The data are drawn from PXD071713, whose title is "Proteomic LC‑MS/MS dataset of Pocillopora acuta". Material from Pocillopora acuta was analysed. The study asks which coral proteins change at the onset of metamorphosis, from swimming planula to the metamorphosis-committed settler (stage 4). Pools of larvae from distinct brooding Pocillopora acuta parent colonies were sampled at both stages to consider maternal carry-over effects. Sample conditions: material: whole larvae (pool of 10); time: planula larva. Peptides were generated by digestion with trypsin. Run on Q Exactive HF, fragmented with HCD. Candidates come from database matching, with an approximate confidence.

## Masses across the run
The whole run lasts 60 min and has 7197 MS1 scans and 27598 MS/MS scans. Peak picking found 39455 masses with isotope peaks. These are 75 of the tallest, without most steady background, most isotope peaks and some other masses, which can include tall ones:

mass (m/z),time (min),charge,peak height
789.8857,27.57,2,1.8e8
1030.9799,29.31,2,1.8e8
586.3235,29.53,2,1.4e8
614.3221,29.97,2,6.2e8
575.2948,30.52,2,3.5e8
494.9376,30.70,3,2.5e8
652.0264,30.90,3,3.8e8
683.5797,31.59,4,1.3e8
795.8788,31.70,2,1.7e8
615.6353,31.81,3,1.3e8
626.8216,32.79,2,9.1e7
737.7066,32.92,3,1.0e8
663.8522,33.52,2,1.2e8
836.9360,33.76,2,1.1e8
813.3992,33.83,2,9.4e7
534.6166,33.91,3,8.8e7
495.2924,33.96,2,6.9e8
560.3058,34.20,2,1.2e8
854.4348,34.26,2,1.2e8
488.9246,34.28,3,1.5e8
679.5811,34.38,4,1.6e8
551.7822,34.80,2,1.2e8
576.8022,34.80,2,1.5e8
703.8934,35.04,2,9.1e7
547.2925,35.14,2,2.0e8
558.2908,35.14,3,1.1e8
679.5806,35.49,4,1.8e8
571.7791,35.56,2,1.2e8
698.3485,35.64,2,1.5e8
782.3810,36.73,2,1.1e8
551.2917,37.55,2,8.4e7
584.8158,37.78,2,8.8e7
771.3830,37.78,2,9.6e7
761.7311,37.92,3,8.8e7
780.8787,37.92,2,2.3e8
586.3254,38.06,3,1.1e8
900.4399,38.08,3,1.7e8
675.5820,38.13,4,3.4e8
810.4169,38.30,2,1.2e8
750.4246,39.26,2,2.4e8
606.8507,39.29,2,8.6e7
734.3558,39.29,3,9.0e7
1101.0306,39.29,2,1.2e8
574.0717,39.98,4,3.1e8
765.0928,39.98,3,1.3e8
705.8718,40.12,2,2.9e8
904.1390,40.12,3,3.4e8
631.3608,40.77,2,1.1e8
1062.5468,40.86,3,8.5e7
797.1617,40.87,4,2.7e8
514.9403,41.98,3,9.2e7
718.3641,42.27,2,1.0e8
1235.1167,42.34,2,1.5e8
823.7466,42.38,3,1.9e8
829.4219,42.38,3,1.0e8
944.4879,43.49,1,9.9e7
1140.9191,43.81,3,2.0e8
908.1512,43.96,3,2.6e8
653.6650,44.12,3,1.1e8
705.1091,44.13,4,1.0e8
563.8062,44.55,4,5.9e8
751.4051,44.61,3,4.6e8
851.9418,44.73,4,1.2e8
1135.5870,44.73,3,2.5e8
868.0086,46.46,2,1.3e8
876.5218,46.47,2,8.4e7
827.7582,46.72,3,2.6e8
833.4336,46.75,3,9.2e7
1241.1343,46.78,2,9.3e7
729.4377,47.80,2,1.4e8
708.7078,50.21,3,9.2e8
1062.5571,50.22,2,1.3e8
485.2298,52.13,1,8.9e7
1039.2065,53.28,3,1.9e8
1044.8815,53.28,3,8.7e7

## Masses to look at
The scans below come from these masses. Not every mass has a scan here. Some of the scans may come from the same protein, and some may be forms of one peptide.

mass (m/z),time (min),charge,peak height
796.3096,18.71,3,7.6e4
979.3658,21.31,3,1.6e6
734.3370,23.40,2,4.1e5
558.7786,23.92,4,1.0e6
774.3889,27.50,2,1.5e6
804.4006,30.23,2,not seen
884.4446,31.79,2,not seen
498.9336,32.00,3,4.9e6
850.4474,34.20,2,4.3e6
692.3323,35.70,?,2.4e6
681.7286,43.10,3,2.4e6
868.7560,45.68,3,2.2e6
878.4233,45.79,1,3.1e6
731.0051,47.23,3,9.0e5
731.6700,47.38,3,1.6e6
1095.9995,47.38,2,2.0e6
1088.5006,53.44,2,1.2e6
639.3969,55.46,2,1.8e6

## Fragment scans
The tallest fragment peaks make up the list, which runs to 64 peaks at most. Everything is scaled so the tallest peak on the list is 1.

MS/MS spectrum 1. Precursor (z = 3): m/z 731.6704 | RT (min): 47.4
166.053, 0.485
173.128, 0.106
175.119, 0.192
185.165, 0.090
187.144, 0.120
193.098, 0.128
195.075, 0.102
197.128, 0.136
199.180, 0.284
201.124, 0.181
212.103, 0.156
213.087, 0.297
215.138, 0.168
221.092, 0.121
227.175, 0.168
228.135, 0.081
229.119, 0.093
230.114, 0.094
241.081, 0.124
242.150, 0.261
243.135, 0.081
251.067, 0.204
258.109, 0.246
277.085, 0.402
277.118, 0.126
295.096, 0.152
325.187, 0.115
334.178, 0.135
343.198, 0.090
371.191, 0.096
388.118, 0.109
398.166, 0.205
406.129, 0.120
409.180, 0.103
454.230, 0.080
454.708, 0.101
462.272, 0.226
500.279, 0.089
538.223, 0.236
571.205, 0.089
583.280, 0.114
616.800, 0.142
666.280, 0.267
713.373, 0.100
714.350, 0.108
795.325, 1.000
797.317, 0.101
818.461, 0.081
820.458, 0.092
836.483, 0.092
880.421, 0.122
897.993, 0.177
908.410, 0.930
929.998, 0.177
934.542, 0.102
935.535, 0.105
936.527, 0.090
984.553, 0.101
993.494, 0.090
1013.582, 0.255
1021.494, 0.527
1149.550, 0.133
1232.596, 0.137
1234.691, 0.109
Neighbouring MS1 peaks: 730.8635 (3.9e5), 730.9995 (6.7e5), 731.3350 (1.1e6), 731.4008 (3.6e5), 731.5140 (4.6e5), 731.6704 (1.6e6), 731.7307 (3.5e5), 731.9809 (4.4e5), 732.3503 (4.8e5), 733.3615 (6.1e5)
Annotated peaks:
- y1, 166.053
- y2, 295.096
- y4, 571.205
- b4, 409.180
- b5, 538.223
- b6, 666.280
- b7, 795.325
- b7^2+, 398.166
- b8, 908.410
- b8^2+, 454.708
- b9, 1021.494
- b10, 1149.550
- y2-H2O, 277.085
- y3-H2O, 406.129
- b11-H2O, 1232.596
- b11-H2O^2+, 616.800
- a9, 993.494
- int TI-CO, 187.144
- int TI-H2O, 197.128
- int LI-CO, 199.180
- int QT-H2O, 212.103
- int TI, 215.138
- int LI, 227.175
- int QT, 230.114
- int IQ, 242.150
- int EL, 243.135
- int EQ, 258.109
- int EF, 277.118
- int IQT-H2O, 325.187
- int IQT, 343.198
- int QEL, 371.191
Top hit: HAEAEQELIQTIQEFEEM(+15.99) selected as M+2, probability 98%
Protein: Tropomyosin (pdam_00000814, A0A3M6TVI2, Pocillopora damicornis)

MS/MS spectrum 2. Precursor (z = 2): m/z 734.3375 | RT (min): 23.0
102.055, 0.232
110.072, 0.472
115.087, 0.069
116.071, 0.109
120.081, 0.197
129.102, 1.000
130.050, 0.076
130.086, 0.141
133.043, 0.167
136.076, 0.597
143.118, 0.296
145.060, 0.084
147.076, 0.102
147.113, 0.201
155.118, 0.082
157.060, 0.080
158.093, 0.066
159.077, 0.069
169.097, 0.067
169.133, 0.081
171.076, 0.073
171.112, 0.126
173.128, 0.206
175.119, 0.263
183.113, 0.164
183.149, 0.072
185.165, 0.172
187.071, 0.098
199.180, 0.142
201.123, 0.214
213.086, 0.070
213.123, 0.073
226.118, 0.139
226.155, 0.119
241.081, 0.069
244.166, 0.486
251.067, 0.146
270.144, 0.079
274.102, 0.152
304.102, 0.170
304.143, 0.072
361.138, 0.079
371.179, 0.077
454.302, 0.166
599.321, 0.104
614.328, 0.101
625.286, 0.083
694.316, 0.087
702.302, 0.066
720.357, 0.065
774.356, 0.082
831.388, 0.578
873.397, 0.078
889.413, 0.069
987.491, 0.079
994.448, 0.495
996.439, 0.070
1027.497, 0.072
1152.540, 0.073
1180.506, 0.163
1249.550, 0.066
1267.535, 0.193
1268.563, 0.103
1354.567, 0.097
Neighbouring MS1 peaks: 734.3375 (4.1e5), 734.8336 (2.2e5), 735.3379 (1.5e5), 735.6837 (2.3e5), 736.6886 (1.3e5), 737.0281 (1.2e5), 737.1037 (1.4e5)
Annotated peaks:
- y1, 147.113
- y2, 244.166
- y4, 454.302
- y5, 614.328
- y6, 774.356
- y7, 831.388
- y8, 994.448
- y10, 1180.506
- y11, 1267.535
- y12, 1354.567
- b2, 201.123
- b7, 694.316
- y1-H2O, 129.102
- y1-NH3, 130.086
- y2-H2O, 226.155
- y11-H2O, 1249.550
- b2-H2O, 183.113
- b3-H2O, 270.144
- a2, 173.128
- int SGE, 274.102
- int SSGE, 361.138
- imm E, 102.055
- imm C(cam), 133.043
- imm Y, 136.076
Top hit: LSSGEYGC(+57.02)C(+57.02)PLPK, probability 99%
Protein: Granulins domain-containing protein (PMEA_00012568, A0AAU9WWD3, Pocillopora meandrina)

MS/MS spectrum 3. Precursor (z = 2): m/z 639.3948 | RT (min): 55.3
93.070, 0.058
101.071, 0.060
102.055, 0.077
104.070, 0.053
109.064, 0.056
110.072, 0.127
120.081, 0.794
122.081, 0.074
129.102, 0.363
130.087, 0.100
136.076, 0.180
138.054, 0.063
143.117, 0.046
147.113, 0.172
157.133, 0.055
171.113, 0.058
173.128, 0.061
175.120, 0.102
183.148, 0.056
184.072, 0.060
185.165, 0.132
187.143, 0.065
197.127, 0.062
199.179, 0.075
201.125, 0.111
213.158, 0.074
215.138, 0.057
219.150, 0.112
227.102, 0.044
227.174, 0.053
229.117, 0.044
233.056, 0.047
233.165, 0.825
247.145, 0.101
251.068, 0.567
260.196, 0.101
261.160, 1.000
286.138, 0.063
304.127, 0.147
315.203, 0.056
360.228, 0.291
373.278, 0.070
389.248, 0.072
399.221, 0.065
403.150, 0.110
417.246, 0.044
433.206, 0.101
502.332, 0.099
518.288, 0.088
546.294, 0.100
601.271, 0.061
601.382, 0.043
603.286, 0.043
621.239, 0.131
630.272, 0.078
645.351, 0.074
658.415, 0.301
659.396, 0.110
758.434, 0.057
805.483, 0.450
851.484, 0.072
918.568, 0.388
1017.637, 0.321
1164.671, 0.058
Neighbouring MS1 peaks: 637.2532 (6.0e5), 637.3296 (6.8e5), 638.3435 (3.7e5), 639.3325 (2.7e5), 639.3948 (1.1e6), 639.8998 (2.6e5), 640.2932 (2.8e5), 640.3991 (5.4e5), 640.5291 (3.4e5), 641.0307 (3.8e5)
Annotated peaks:
- y1, 147.113
- y2, 260.196
- y3, 373.278
- y6, 658.415
- y7, 805.483
- y8, 918.568
- y9, 1017.637
- b2, 261.160
- b3, 360.228
- y1-H2O, 129.102
- y1-NH3, 130.087
- b6-H2O, 659.396
- a2, 233.165
- int VL-CO, 185.165
- int IL-CO, 199.179
- int VE-CO, 201.125
- int VL, 213.158
- int FV-CO, 219.150
- int IL, 227.174
- int VE, 229.117
- int FV, 247.145
- int GVE, 286.138
- int GVEI, 399.221
- int FGVE, 433.206
- imm E, 102.055
- imm F, 120.081
Top hit: IFVLFGVEILK, probability 99%
Protein: Transaldolase (pdam_00006654, A0A3M6TKN8, Pocillopora damicornis)

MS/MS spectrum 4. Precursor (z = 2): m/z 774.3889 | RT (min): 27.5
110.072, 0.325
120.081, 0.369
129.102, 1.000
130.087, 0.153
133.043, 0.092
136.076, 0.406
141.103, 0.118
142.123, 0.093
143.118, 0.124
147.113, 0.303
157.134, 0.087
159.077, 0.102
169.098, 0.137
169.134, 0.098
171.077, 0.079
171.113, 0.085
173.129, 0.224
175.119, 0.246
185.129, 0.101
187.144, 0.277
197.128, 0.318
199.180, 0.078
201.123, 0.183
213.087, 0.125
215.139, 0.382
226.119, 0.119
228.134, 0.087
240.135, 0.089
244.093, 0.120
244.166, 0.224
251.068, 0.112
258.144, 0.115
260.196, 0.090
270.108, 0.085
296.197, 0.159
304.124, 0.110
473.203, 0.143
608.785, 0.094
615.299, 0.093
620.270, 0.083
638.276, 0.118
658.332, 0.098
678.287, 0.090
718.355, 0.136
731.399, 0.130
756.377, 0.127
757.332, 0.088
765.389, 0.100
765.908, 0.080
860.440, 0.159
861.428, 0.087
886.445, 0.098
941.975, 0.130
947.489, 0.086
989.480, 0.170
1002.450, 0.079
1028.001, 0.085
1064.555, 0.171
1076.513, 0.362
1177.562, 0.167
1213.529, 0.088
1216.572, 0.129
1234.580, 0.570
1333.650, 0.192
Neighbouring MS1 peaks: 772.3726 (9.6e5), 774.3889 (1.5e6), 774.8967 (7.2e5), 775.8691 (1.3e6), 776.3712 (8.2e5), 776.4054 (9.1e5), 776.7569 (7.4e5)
Annotated peaks:
- y1, 147.113
- y2, 260.196
- y6, 731.399
- y7, 860.440
- y8, 989.480
- y9, 1076.513
- y10, 1177.562
- y11, 1234.580
- y12, 1333.650
- b2, 215.139
- y1-H2O, 129.102
- y1-NH3, 130.087
- y11-H2O, 1216.572
- y11-H2O^2+, 608.785
- b2-H2O, 197.128
- b3-H2O, 296.197
- a2, 187.144
- precursor-H2O^2+, 765.389
- int TVG-H2O, 240.135
- int TVG, 258.144
Top hit: ITVGTSEENDELLK, probability 90%
Protein: histidinol-phosphate transaminase (pdam_00012383, A0A3M6TIJ9, Pocillopora damicornis)

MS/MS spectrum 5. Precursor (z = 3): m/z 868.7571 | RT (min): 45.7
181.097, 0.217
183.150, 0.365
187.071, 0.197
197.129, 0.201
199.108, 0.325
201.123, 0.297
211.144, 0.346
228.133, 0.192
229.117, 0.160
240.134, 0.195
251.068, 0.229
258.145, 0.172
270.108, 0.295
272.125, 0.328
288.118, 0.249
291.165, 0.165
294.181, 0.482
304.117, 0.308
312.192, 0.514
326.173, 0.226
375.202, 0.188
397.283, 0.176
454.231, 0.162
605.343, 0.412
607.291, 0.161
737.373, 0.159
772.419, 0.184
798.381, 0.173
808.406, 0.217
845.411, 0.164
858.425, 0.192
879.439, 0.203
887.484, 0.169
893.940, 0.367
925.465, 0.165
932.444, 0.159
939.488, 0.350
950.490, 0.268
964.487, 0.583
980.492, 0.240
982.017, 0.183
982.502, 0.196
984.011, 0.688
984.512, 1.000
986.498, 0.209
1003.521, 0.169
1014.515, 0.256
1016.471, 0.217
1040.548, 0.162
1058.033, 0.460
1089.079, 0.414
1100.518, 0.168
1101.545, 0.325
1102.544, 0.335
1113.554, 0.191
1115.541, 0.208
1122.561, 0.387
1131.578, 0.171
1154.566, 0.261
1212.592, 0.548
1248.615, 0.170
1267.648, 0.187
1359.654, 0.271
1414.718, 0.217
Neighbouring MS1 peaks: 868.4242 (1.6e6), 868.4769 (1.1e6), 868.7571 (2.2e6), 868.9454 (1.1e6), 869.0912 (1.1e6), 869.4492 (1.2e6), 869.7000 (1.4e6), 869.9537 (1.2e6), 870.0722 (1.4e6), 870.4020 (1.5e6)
Annotated peaks:
- y8, 887.484
- y15^2+, 858.425
- y16^2+, 893.940
- y17^2+, 950.490
- y18^2+, 1014.515
- y19^2+, 1058.033
- y20^2+, 1122.561
- b2, 187.071
- b3, 288.118
- y2-H2O, 258.145
- y9-H2O, 984.512
- y20-H2O^2+, 1113.554
- b3-H2O, 270.108
Top hit: ADTAESQIADLEREADQLDAALEK selected as M+2, probability 90%
Protein: Tropomyosin (pdam_00000814, A0A3M6TVI2, Pocillopora damicornis)

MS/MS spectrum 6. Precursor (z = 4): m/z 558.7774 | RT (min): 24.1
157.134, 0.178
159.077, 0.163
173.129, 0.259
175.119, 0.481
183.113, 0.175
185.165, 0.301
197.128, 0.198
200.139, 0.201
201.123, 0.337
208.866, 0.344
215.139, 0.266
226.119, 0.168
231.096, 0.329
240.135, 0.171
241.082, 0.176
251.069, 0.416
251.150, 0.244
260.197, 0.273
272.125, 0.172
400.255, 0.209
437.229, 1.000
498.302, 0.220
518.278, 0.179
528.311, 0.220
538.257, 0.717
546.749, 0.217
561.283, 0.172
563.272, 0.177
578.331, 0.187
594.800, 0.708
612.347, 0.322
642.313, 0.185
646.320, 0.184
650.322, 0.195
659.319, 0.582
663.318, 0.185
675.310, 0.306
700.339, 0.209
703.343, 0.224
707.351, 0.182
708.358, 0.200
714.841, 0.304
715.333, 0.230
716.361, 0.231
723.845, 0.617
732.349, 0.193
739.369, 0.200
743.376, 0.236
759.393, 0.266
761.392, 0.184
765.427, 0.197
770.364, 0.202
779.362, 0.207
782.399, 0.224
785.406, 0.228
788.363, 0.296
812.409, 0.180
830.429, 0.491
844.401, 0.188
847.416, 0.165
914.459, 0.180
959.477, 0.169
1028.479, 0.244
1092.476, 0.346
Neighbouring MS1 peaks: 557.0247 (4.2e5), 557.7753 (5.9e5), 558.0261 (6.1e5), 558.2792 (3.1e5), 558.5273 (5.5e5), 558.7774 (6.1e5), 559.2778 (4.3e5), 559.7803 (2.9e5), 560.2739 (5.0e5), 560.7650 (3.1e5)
Annotated peaks:
- y1, 175.119
- y5, 646.320
- y7^2+, 437.229
- y9^2+, 538.257
- y10^2+, 594.800
- y11^2+, 659.319
- y12^2+, 723.845
- y13^2+, 788.363
- b4, 400.255
- b5, 528.311
- b7, 785.406
- b8, 914.459
- b13^2+, 715.333
- y11-H2O^2+, 650.322
- y12-H2O^2+, 714.841
- y13-H2O^2+, 779.362
Top hit: KSALQQEEELSDARDELNR selected as M+1, probability 99%
Protein: Epidermal growth factor receptor substrate 15-like 1 (pdam_00010786, A0A3M6UYJ4, Pocillopora damicornis)

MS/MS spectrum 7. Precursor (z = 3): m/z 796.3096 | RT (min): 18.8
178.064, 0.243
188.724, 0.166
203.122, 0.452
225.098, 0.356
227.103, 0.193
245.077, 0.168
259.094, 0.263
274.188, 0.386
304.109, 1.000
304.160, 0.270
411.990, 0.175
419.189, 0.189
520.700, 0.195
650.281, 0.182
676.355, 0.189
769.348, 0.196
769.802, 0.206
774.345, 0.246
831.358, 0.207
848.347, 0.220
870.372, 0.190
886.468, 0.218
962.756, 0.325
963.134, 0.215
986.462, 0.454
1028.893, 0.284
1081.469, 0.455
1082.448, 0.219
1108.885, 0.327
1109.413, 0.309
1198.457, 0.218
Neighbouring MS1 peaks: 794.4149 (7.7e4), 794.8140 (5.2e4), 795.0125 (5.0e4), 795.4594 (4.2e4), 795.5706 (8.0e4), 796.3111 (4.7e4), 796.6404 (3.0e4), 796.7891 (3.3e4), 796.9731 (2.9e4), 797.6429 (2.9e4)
Annotated peaks:
- y2, 274.188
- y5, 650.281
- y7, 870.372
- y9, 1081.469
- y12^2+, 769.802
- y17^2+, 1028.893
- y18^2+, 1108.885
Top hit: AVC(+57.02)C(+57.02)SDGVHC(+57.02)C(+57.02)PNGYTC(+57.02)DVR, probability 90%
Protein: Granulins domain-containing protein (PMEA_00012568, A0AAU9WWD3, Pocillopora meandrina)

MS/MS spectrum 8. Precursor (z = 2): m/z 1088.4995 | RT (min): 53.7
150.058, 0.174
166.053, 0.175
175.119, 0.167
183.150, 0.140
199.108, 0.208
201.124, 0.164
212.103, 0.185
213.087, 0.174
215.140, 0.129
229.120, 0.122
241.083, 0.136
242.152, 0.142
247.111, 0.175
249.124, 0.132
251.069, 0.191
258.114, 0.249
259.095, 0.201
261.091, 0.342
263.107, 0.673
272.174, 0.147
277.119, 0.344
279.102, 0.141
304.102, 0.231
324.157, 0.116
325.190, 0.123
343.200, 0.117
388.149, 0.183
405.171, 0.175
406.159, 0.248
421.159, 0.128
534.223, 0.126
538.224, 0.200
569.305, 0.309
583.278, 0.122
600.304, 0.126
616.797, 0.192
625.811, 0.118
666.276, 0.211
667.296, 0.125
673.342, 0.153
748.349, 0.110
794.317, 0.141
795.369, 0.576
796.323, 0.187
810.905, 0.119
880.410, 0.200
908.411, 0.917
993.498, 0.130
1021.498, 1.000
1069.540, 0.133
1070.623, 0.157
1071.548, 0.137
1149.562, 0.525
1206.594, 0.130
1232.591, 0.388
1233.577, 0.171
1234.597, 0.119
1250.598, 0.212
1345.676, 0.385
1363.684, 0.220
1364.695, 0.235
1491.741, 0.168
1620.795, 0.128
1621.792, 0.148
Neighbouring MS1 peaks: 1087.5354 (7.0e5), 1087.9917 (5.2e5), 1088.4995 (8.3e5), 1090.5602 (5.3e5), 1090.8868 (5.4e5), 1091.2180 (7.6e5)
Annotated peaks:
- y1, 150.058
- y2, 279.102
- b5, 538.224
- b6, 666.276
- b8, 908.411
- b9, 1021.498
- b10, 1149.562
- b11, 1250.598
- b11^2+, 625.811
- b12, 1363.684
- b13, 1491.741
- b14, 1620.795
- b14^2+, 810.905
- y2-H2O, 261.091
- b11-H2O, 1232.591
- b11-NH3, 1233.577
- b11-H2O^2+, 616.797
- b12-H2O, 1345.676
- b12-H2O^2+, 673.342
- a9, 993.498
- int TI, 215.140
- int EE-H2O, 241.083
- int IQ, 242.152
- int EF-CO, 249.124
- int EE, 259.095
- int EF, 277.119
- int IQT-H2O, 325.190
- int IQT, 343.200
- int EFE-H2O, 388.149
- int EFE, 406.159
- int QEFE, 534.223
- b12 iso1, 1364.695
- b14 iso1, 1621.792
Top hit: HAEAEQELIQTIQEFEEM selected as M+1, probability 99%
Protein: Tropomyosin (pdam_00000814, A0A3M6TVI2, Pocillopora damicornis)

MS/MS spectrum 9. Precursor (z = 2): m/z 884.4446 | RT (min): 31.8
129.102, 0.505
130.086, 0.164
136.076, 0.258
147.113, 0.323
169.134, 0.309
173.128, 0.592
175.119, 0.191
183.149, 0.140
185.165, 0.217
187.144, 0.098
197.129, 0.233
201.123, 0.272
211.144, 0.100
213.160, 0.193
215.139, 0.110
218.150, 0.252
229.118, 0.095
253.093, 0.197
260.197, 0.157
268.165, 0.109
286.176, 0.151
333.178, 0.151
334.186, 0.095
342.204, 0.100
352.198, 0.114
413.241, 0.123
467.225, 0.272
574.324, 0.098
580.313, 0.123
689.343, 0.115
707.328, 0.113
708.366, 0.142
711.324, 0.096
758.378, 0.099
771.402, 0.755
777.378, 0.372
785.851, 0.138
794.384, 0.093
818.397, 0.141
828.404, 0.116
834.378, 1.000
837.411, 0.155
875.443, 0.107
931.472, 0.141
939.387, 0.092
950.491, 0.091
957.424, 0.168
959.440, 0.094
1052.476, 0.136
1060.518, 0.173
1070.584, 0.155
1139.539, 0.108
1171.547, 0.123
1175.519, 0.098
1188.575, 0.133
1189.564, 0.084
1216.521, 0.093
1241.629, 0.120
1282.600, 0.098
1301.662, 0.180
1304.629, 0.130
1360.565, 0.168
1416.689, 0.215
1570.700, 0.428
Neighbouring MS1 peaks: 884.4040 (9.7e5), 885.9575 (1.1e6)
Annotated peaks:
- y1, 147.113
- y2, 218.150
- y3, 333.178
- y5, 574.324
- y6, 689.343
- y7, 818.397
- y8, 931.472
- y9, 1060.518
- y10, 1188.575
- y11, 1301.662
- y12, 1416.689
- y13^2+, 777.378
- b2, 215.139
- b3, 352.198
- b4, 467.225
- b5, 580.313
- b6, 708.366
- b7, 837.411
- b8, 950.491
- y1-H2O, 129.102
- y1-NH3, 130.086
- y2-NH3, 201.123
- y10-NH3, 1171.547
- b2-H2O, 197.129
- b3-H2O, 334.186
- a2, 187.144
- precursor-H2O^2+, 875.443
Top hit: LTHDLQEIEDQLDAK, probability 99%
Protein: Tropomyosin (pdam_00000814, A0A3M6TVI2, Pocillopora damicornis)

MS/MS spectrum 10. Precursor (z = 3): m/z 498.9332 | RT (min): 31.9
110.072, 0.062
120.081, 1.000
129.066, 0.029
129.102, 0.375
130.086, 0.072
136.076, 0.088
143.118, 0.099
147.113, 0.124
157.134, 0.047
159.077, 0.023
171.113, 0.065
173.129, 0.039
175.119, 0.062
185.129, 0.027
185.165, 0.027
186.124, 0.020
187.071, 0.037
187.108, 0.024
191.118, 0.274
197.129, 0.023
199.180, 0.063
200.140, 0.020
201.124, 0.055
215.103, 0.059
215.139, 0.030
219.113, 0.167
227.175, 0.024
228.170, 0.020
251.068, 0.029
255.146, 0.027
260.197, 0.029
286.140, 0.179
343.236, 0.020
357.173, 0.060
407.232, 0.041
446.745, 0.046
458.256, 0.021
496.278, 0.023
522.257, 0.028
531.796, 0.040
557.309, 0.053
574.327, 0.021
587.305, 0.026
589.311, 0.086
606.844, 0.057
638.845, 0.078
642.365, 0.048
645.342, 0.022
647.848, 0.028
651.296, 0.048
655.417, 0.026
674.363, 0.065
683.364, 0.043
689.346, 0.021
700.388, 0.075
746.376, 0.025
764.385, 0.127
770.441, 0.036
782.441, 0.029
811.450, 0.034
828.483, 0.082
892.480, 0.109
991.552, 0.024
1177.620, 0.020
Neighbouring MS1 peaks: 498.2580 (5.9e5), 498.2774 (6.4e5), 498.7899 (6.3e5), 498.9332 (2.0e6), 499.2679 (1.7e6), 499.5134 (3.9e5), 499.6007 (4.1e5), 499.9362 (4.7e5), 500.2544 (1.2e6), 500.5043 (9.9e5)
Annotated peaks:
- y1, 147.113
- y2, 260.197
- y3, 407.232
- y4, 522.257
- y5, 651.296
- y6, 764.385
- y7, 892.480
- y7^2+, 446.745
- y8, 991.552
- y8^2+, 496.278
- y9^2+, 531.796
- y10, 1177.620
- y10^2+, 589.311
- y11^2+, 638.845
- y12^2+, 674.363
- b2, 219.113
- y1-H2O, 129.102
- y1-NH3, 130.086
- y3-CH4SO, 343.236
- y5-CH4SO, 587.305
- y6-CH4SO, 700.388
- y6-H2O, 746.376
- y7-CH4SO, 828.483
- y10-CH4SO^2+, 557.309
- y11-CH4SO^2+, 606.844
- y12-CH4SO^2+, 642.365
- a2, 191.118
- int AV-CO, 143.118
- int DA-CO, 159.077
- int AV, 171.113
- int DA, 187.071
- int VD-CO, 187.108
- int VD, 215.103
- int VK, 228.170
- int AVD, 286.140
- imm F, 120.081
Top hit: FAVDAVKLEDM(+15.99)IK, probability 99%
Protein: Transaldolase (pdam_00006654, A0A3M6TKN8, Pocillopora damicornis)

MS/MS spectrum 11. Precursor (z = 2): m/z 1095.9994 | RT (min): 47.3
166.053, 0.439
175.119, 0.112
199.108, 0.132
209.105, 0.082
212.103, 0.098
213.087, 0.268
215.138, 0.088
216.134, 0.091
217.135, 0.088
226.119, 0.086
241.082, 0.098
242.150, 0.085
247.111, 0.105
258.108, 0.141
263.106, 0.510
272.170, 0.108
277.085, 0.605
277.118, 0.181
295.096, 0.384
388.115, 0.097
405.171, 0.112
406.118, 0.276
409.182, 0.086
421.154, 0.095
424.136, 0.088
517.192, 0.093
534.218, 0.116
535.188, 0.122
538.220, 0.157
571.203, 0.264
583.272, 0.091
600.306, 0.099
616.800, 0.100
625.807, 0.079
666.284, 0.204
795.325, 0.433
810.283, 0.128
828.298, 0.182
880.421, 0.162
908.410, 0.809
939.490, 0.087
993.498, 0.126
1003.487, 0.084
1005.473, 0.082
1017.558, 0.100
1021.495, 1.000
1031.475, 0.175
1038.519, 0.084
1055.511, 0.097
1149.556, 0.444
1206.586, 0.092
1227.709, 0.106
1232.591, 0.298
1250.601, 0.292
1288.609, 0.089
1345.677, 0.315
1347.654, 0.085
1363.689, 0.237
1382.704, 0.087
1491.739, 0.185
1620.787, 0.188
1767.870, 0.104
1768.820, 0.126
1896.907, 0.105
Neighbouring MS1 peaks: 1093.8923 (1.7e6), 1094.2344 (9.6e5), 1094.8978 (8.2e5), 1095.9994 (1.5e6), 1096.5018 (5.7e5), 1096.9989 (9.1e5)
Annotated peaks:
- y1, 166.053
- y2, 295.096
- y3, 424.136
- y4, 571.203
- y6, 828.298
- b2, 209.105
- b4, 409.182
- b5, 538.220
- b6, 666.284
- b7, 795.325
- b8, 908.410
- b9, 1021.495
- b10, 1149.556
- b11, 1250.601
- b11^2+, 625.807
- b12, 1363.689
- b13, 1491.739
- b14, 1620.787
- b15, 1767.870
- b16, 1896.907
- y2-H2O, 277.085
- y6-H2O, 810.283
- b9-H2O, 1003.487
- b11-H2O, 1232.591
- b11-H2O^2+, 616.800
- b12-H2O, 1345.677
- a8, 880.421
- a9, 993.498
- int TI, 215.138
- int IQ, 242.150
- int EQ, 258.108
- int EF, 277.118
- int QEFE, 534.218
Top hit: HAEAEQELIQTIQEFEEM(+15.99), probability 99%
Protein: Tropomyosin (pdam_00000814, A0A3M6TVI2, Pocillopora damicornis)

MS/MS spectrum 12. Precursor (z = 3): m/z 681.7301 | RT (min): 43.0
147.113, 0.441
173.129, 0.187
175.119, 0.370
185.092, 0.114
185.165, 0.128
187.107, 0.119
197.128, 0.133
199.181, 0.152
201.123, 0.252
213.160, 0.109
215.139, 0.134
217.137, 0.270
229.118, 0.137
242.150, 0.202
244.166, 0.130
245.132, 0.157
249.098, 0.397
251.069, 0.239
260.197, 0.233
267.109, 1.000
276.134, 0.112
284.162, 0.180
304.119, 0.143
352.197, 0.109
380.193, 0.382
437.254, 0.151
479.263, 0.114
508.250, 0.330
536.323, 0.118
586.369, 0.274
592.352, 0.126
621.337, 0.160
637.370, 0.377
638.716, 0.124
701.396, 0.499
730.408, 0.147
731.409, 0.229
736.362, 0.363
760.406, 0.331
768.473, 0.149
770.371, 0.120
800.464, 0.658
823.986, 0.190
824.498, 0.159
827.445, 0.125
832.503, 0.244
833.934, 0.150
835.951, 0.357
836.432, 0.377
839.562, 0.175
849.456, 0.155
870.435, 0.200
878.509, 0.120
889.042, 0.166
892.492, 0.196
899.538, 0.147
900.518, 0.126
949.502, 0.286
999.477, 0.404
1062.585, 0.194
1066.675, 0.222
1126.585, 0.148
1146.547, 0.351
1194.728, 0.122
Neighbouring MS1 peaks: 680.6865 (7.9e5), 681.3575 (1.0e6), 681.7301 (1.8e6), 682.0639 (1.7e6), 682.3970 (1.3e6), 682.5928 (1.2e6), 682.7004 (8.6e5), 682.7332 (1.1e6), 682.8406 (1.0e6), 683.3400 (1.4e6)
Annotated peaks:
- y1, 147.113
- y2, 260.197
- y4^2+, 244.166
- y9, 1066.675
- y10, 1194.728
- y13^2+, 768.473
- y14^2+, 832.503
- y15^2+, 889.042
- y16^3+, 638.716
- b2, 267.109
- b3, 380.193
- b4, 508.250
- b5, 621.337
- b6, 736.362
- b7, 849.456
- b12^2+, 730.408
- b14^2+, 835.951
- b15^2+, 892.492
- y14-NH3^2+, 823.986
- b2-H2O, 249.098
- b14-NH3^2+, 827.445
- a3, 352.197
Top hit: (+42.01)-SHLQLDLQNLVRPNILK, probability 99%
Protein: histidinol-phosphate transaminase (pdam_00012383, A0A3M6TIJ9, Pocillopora damicornis)

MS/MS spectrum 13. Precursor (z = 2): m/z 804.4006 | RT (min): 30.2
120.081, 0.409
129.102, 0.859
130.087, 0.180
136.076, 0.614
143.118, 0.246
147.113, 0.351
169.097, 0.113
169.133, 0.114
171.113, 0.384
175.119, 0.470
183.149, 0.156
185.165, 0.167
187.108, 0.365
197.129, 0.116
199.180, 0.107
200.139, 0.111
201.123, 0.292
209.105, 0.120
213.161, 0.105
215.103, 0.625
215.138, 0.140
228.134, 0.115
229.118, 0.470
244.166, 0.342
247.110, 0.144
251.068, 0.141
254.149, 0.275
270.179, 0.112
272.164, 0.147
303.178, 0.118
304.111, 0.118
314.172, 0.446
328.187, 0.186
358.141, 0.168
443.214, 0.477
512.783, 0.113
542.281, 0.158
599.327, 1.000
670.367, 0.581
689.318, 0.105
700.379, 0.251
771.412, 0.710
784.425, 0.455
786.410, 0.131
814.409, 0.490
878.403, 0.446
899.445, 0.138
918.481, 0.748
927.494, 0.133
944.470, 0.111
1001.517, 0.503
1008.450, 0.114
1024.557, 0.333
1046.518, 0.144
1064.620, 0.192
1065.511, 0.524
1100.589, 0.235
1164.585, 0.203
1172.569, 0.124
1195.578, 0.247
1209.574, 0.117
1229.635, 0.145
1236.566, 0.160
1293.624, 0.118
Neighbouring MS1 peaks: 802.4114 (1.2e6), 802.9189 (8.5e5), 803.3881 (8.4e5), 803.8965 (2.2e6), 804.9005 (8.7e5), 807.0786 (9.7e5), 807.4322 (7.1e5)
Annotated peaks:
- y1, 147.113
- y7, 784.425
- y8, 899.445
- y9, 1046.518
- y10, 1209.574
- b2, 171.113
- b3, 270.179
- b9, 1008.450
- y1-H2O, 129.102
- y1-NH3, 130.087
- a2, 143.118
- imm F, 120.081
- imm Y, 136.076
Top hit: VAVEYFDPSPEVQK, probability 99%
Protein: Mitotic checkpoint protein BUB3 (pdam_00007833, A0A3M6TXR0, Pocillopora damicornis)

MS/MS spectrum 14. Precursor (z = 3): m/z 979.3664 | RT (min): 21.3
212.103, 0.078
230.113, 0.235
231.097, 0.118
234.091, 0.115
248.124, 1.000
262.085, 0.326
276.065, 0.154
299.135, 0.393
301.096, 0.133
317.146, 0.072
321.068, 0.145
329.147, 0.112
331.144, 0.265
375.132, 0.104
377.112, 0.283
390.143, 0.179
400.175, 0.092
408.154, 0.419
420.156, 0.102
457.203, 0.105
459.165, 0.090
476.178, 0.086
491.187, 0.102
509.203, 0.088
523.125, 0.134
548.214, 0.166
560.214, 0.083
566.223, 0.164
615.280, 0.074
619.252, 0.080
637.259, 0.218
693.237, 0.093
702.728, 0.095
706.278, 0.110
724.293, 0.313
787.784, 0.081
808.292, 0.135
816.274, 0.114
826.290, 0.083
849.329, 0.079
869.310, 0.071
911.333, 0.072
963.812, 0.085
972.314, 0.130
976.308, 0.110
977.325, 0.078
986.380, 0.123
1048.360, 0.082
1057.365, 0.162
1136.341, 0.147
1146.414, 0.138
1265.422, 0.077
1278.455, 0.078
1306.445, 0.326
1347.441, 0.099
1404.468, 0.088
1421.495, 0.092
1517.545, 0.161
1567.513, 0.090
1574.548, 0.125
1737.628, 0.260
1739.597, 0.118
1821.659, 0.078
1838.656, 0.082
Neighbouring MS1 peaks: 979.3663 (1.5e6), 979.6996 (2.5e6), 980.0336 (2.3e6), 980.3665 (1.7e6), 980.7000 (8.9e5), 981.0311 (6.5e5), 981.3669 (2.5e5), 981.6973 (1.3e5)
Annotated peaks:
- y2, 248.124
- y3, 408.154
- y4, 509.203
- y5, 566.223
- y6, 637.259
- y7, 724.293
- b3, 331.144
- b6, 693.237
- b8, 849.329
- b9, 986.380
- b10, 1146.414
- b11, 1306.445
- b13, 1517.545
- b14, 1574.548
- b14^2+, 787.784
- b15, 1737.628
- b15^2+, 869.310
- b16, 1838.656
- b18^2+, 1057.365
- y2-H2O, 230.113
- y2-NH3, 231.097
- y3-H2O, 390.143
- y4-H2O, 491.187
- y5-H2O, 548.214
- y6-H2O, 619.252
- y7-H2O, 706.278
- b16-NH3, 1821.659
- b16-NH3^2+, 911.333
- b18-H2O^2+, 1048.360
- a11, 1278.455
- int PN, 212.103
- int TC(+57.02)-CO, 234.091
- int TC(+57.02), 262.085
- int C(+57.02)D, 276.065
- int SAGT, 317.146
- int C(+57.02)C(+57.02), 321.068
- int C(+57.02)DV, 375.132
- int TC(+57.02)D, 377.112
- int GTC(+57.02)T, 420.156
- int TC(+57.02)DV, 476.178
- int C(+57.02)C(+57.02)SD, 523.125
Top hit: AVC(+57.02)C(+57.02)SDGVHC(+57.02)C(+57.02)PNGYTC(+57.02)DVSAGTC(+57.02)TQ, probability 99%
Protein: Granulins domain-containing protein (PMEA_00012568, A0AAU9WWD3, Pocillopora meandrina)

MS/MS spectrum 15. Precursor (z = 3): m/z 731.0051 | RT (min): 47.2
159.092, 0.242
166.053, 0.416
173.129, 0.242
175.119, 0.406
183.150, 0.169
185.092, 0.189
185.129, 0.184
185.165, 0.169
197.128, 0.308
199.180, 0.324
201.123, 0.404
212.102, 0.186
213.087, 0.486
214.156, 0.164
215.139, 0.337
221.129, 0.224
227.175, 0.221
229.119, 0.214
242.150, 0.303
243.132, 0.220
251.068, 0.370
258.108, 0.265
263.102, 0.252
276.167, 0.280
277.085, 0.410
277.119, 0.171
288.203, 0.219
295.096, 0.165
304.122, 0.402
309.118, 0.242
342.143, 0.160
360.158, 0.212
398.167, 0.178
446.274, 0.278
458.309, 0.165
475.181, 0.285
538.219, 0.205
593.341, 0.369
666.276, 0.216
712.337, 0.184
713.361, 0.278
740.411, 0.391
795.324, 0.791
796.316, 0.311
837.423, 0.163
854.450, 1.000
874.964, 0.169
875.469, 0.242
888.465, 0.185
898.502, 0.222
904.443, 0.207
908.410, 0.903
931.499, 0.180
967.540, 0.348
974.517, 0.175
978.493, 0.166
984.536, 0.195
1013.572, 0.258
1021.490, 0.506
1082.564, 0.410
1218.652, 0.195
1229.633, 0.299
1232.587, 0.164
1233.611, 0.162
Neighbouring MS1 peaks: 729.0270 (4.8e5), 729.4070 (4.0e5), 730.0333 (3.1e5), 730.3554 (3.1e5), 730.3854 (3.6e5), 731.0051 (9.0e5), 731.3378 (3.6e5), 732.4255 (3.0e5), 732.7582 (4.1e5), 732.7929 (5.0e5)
Same neutral mass as scan 11, at another charge and at about the same time. Recurring here: that scan's b5, b6, b7, b8, b9, y1 and y2.
Annotated peaks:
- y1, 166.053
- y2, 295.096
- b5, 538.219
- b6, 666.276
- b7, 795.324
- b7^2+, 398.167
- b8, 908.410
- b9, 1021.490
- y2-H2O, 277.085
- b11-H2O, 1232.587
Top hit: HAEAEQELIQTIQEFEEM(+15.99), probability 90%
Protein: Tropomyosin (pdam_00000814, A0A3M6TVI2, Pocillopora damicornis)

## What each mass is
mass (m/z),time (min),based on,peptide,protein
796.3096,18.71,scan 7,AVC(+57.02)C(+57.02)SDGVHC(+57.02)C(+57.02)PNGYTC(+57.02)DVR,Granulins domain-containing protein (A0AAU9WWD3)
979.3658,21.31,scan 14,AVC(+57.02)C(+57.02)SDGVHC(+57.02)C(+57.02)PNGYTC(+57.02)DVSAGTC(+57.02)TQ,Granulins domain-containing protein (A0AAU9WWD3)
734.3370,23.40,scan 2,LSSGEYGC(+57.02)C(+57.02)PLPK,Granulins domain-containing protein (A0AAU9WWD3)
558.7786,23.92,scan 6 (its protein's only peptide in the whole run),KSALQQEEELSDARDELNR selected as M+1,Epidermal growth factor receptor substrate 15-like 1 (A0A3M6UYJ4) (rests on one peptide)
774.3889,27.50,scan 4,ITVGTSEENDELLK,histidinol-phosphate transaminase (A0A3M6TIJ9)
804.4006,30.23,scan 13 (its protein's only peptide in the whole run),VAVEYFDPSPEVQK,Mitotic checkpoint protein BUB3 (A0A3M6TXR0) (rests on one peptide)
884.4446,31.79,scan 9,LTHDLQEIEDQLDAK,Tropomyosin (A0A3M6TVI2)
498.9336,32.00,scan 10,FAVDAVKLEDM(+15.99)IK,Transaldolase (A0A3M6TKN8)
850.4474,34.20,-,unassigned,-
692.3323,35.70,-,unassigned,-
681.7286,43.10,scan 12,(+42.01)-SHLQLDLQNLVRPNILK,histidinol-phosphate transaminase (A0A3M6TIJ9)
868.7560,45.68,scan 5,ADTAESQIADLEREADQLDAALEK selected as M+2,Tropomyosin (A0A3M6TVI2)
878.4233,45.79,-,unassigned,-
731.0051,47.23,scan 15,HAEAEQELIQTIQEFEEM(+15.99),Tropomyosin (A0A3M6TVI2)
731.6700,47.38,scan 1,HAEAEQELIQTIQEFEEM(+15.99) selected as M+2,Tropomyosin (A0A3M6TVI2)
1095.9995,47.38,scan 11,HAEAEQELIQTIQEFEEM(+15.99),Tropomyosin (A0A3M6TVI2)
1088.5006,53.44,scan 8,HAEAEQELIQTIQEFEEM selected as M+1,Tropomyosin (A0A3M6TVI2)
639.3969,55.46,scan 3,IFVLFGVEILK,Transaldolase (A0A3M6TKN8)

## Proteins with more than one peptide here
- Scans 1, 5, 8, 9, 11 and 15: 3 peptides of Tropomyosin (pdam_00000814, A0A3M6TVI2, Pocillopora damicornis). These scans cover residues 46-60, 197-220 and 225-242 of its 242 residues.
- Scans 2, 7 and 14: 3 peptides of Granulins domain-containing protein (PMEA_00012568, A0AAU9WWD3, Pocillopora meandrina). These scans cover residues 174-212 and 266-285 of its 463 residues.
- Scans 3 and 10: 2 peptides of Transaldolase (pdam_00006654, A0A3M6TKN8, Pocillopora damicornis). These scans cover residues 77-87 and 304-316 of its 321 residues.
- Scans 4 and 12: 2 peptides of histidinol-phosphate transaminase (pdam_00012383, A0A3M6TIJ9, Pocillopora damicornis). These scans cover residues 2-18 and 374-387 of its 404 residues.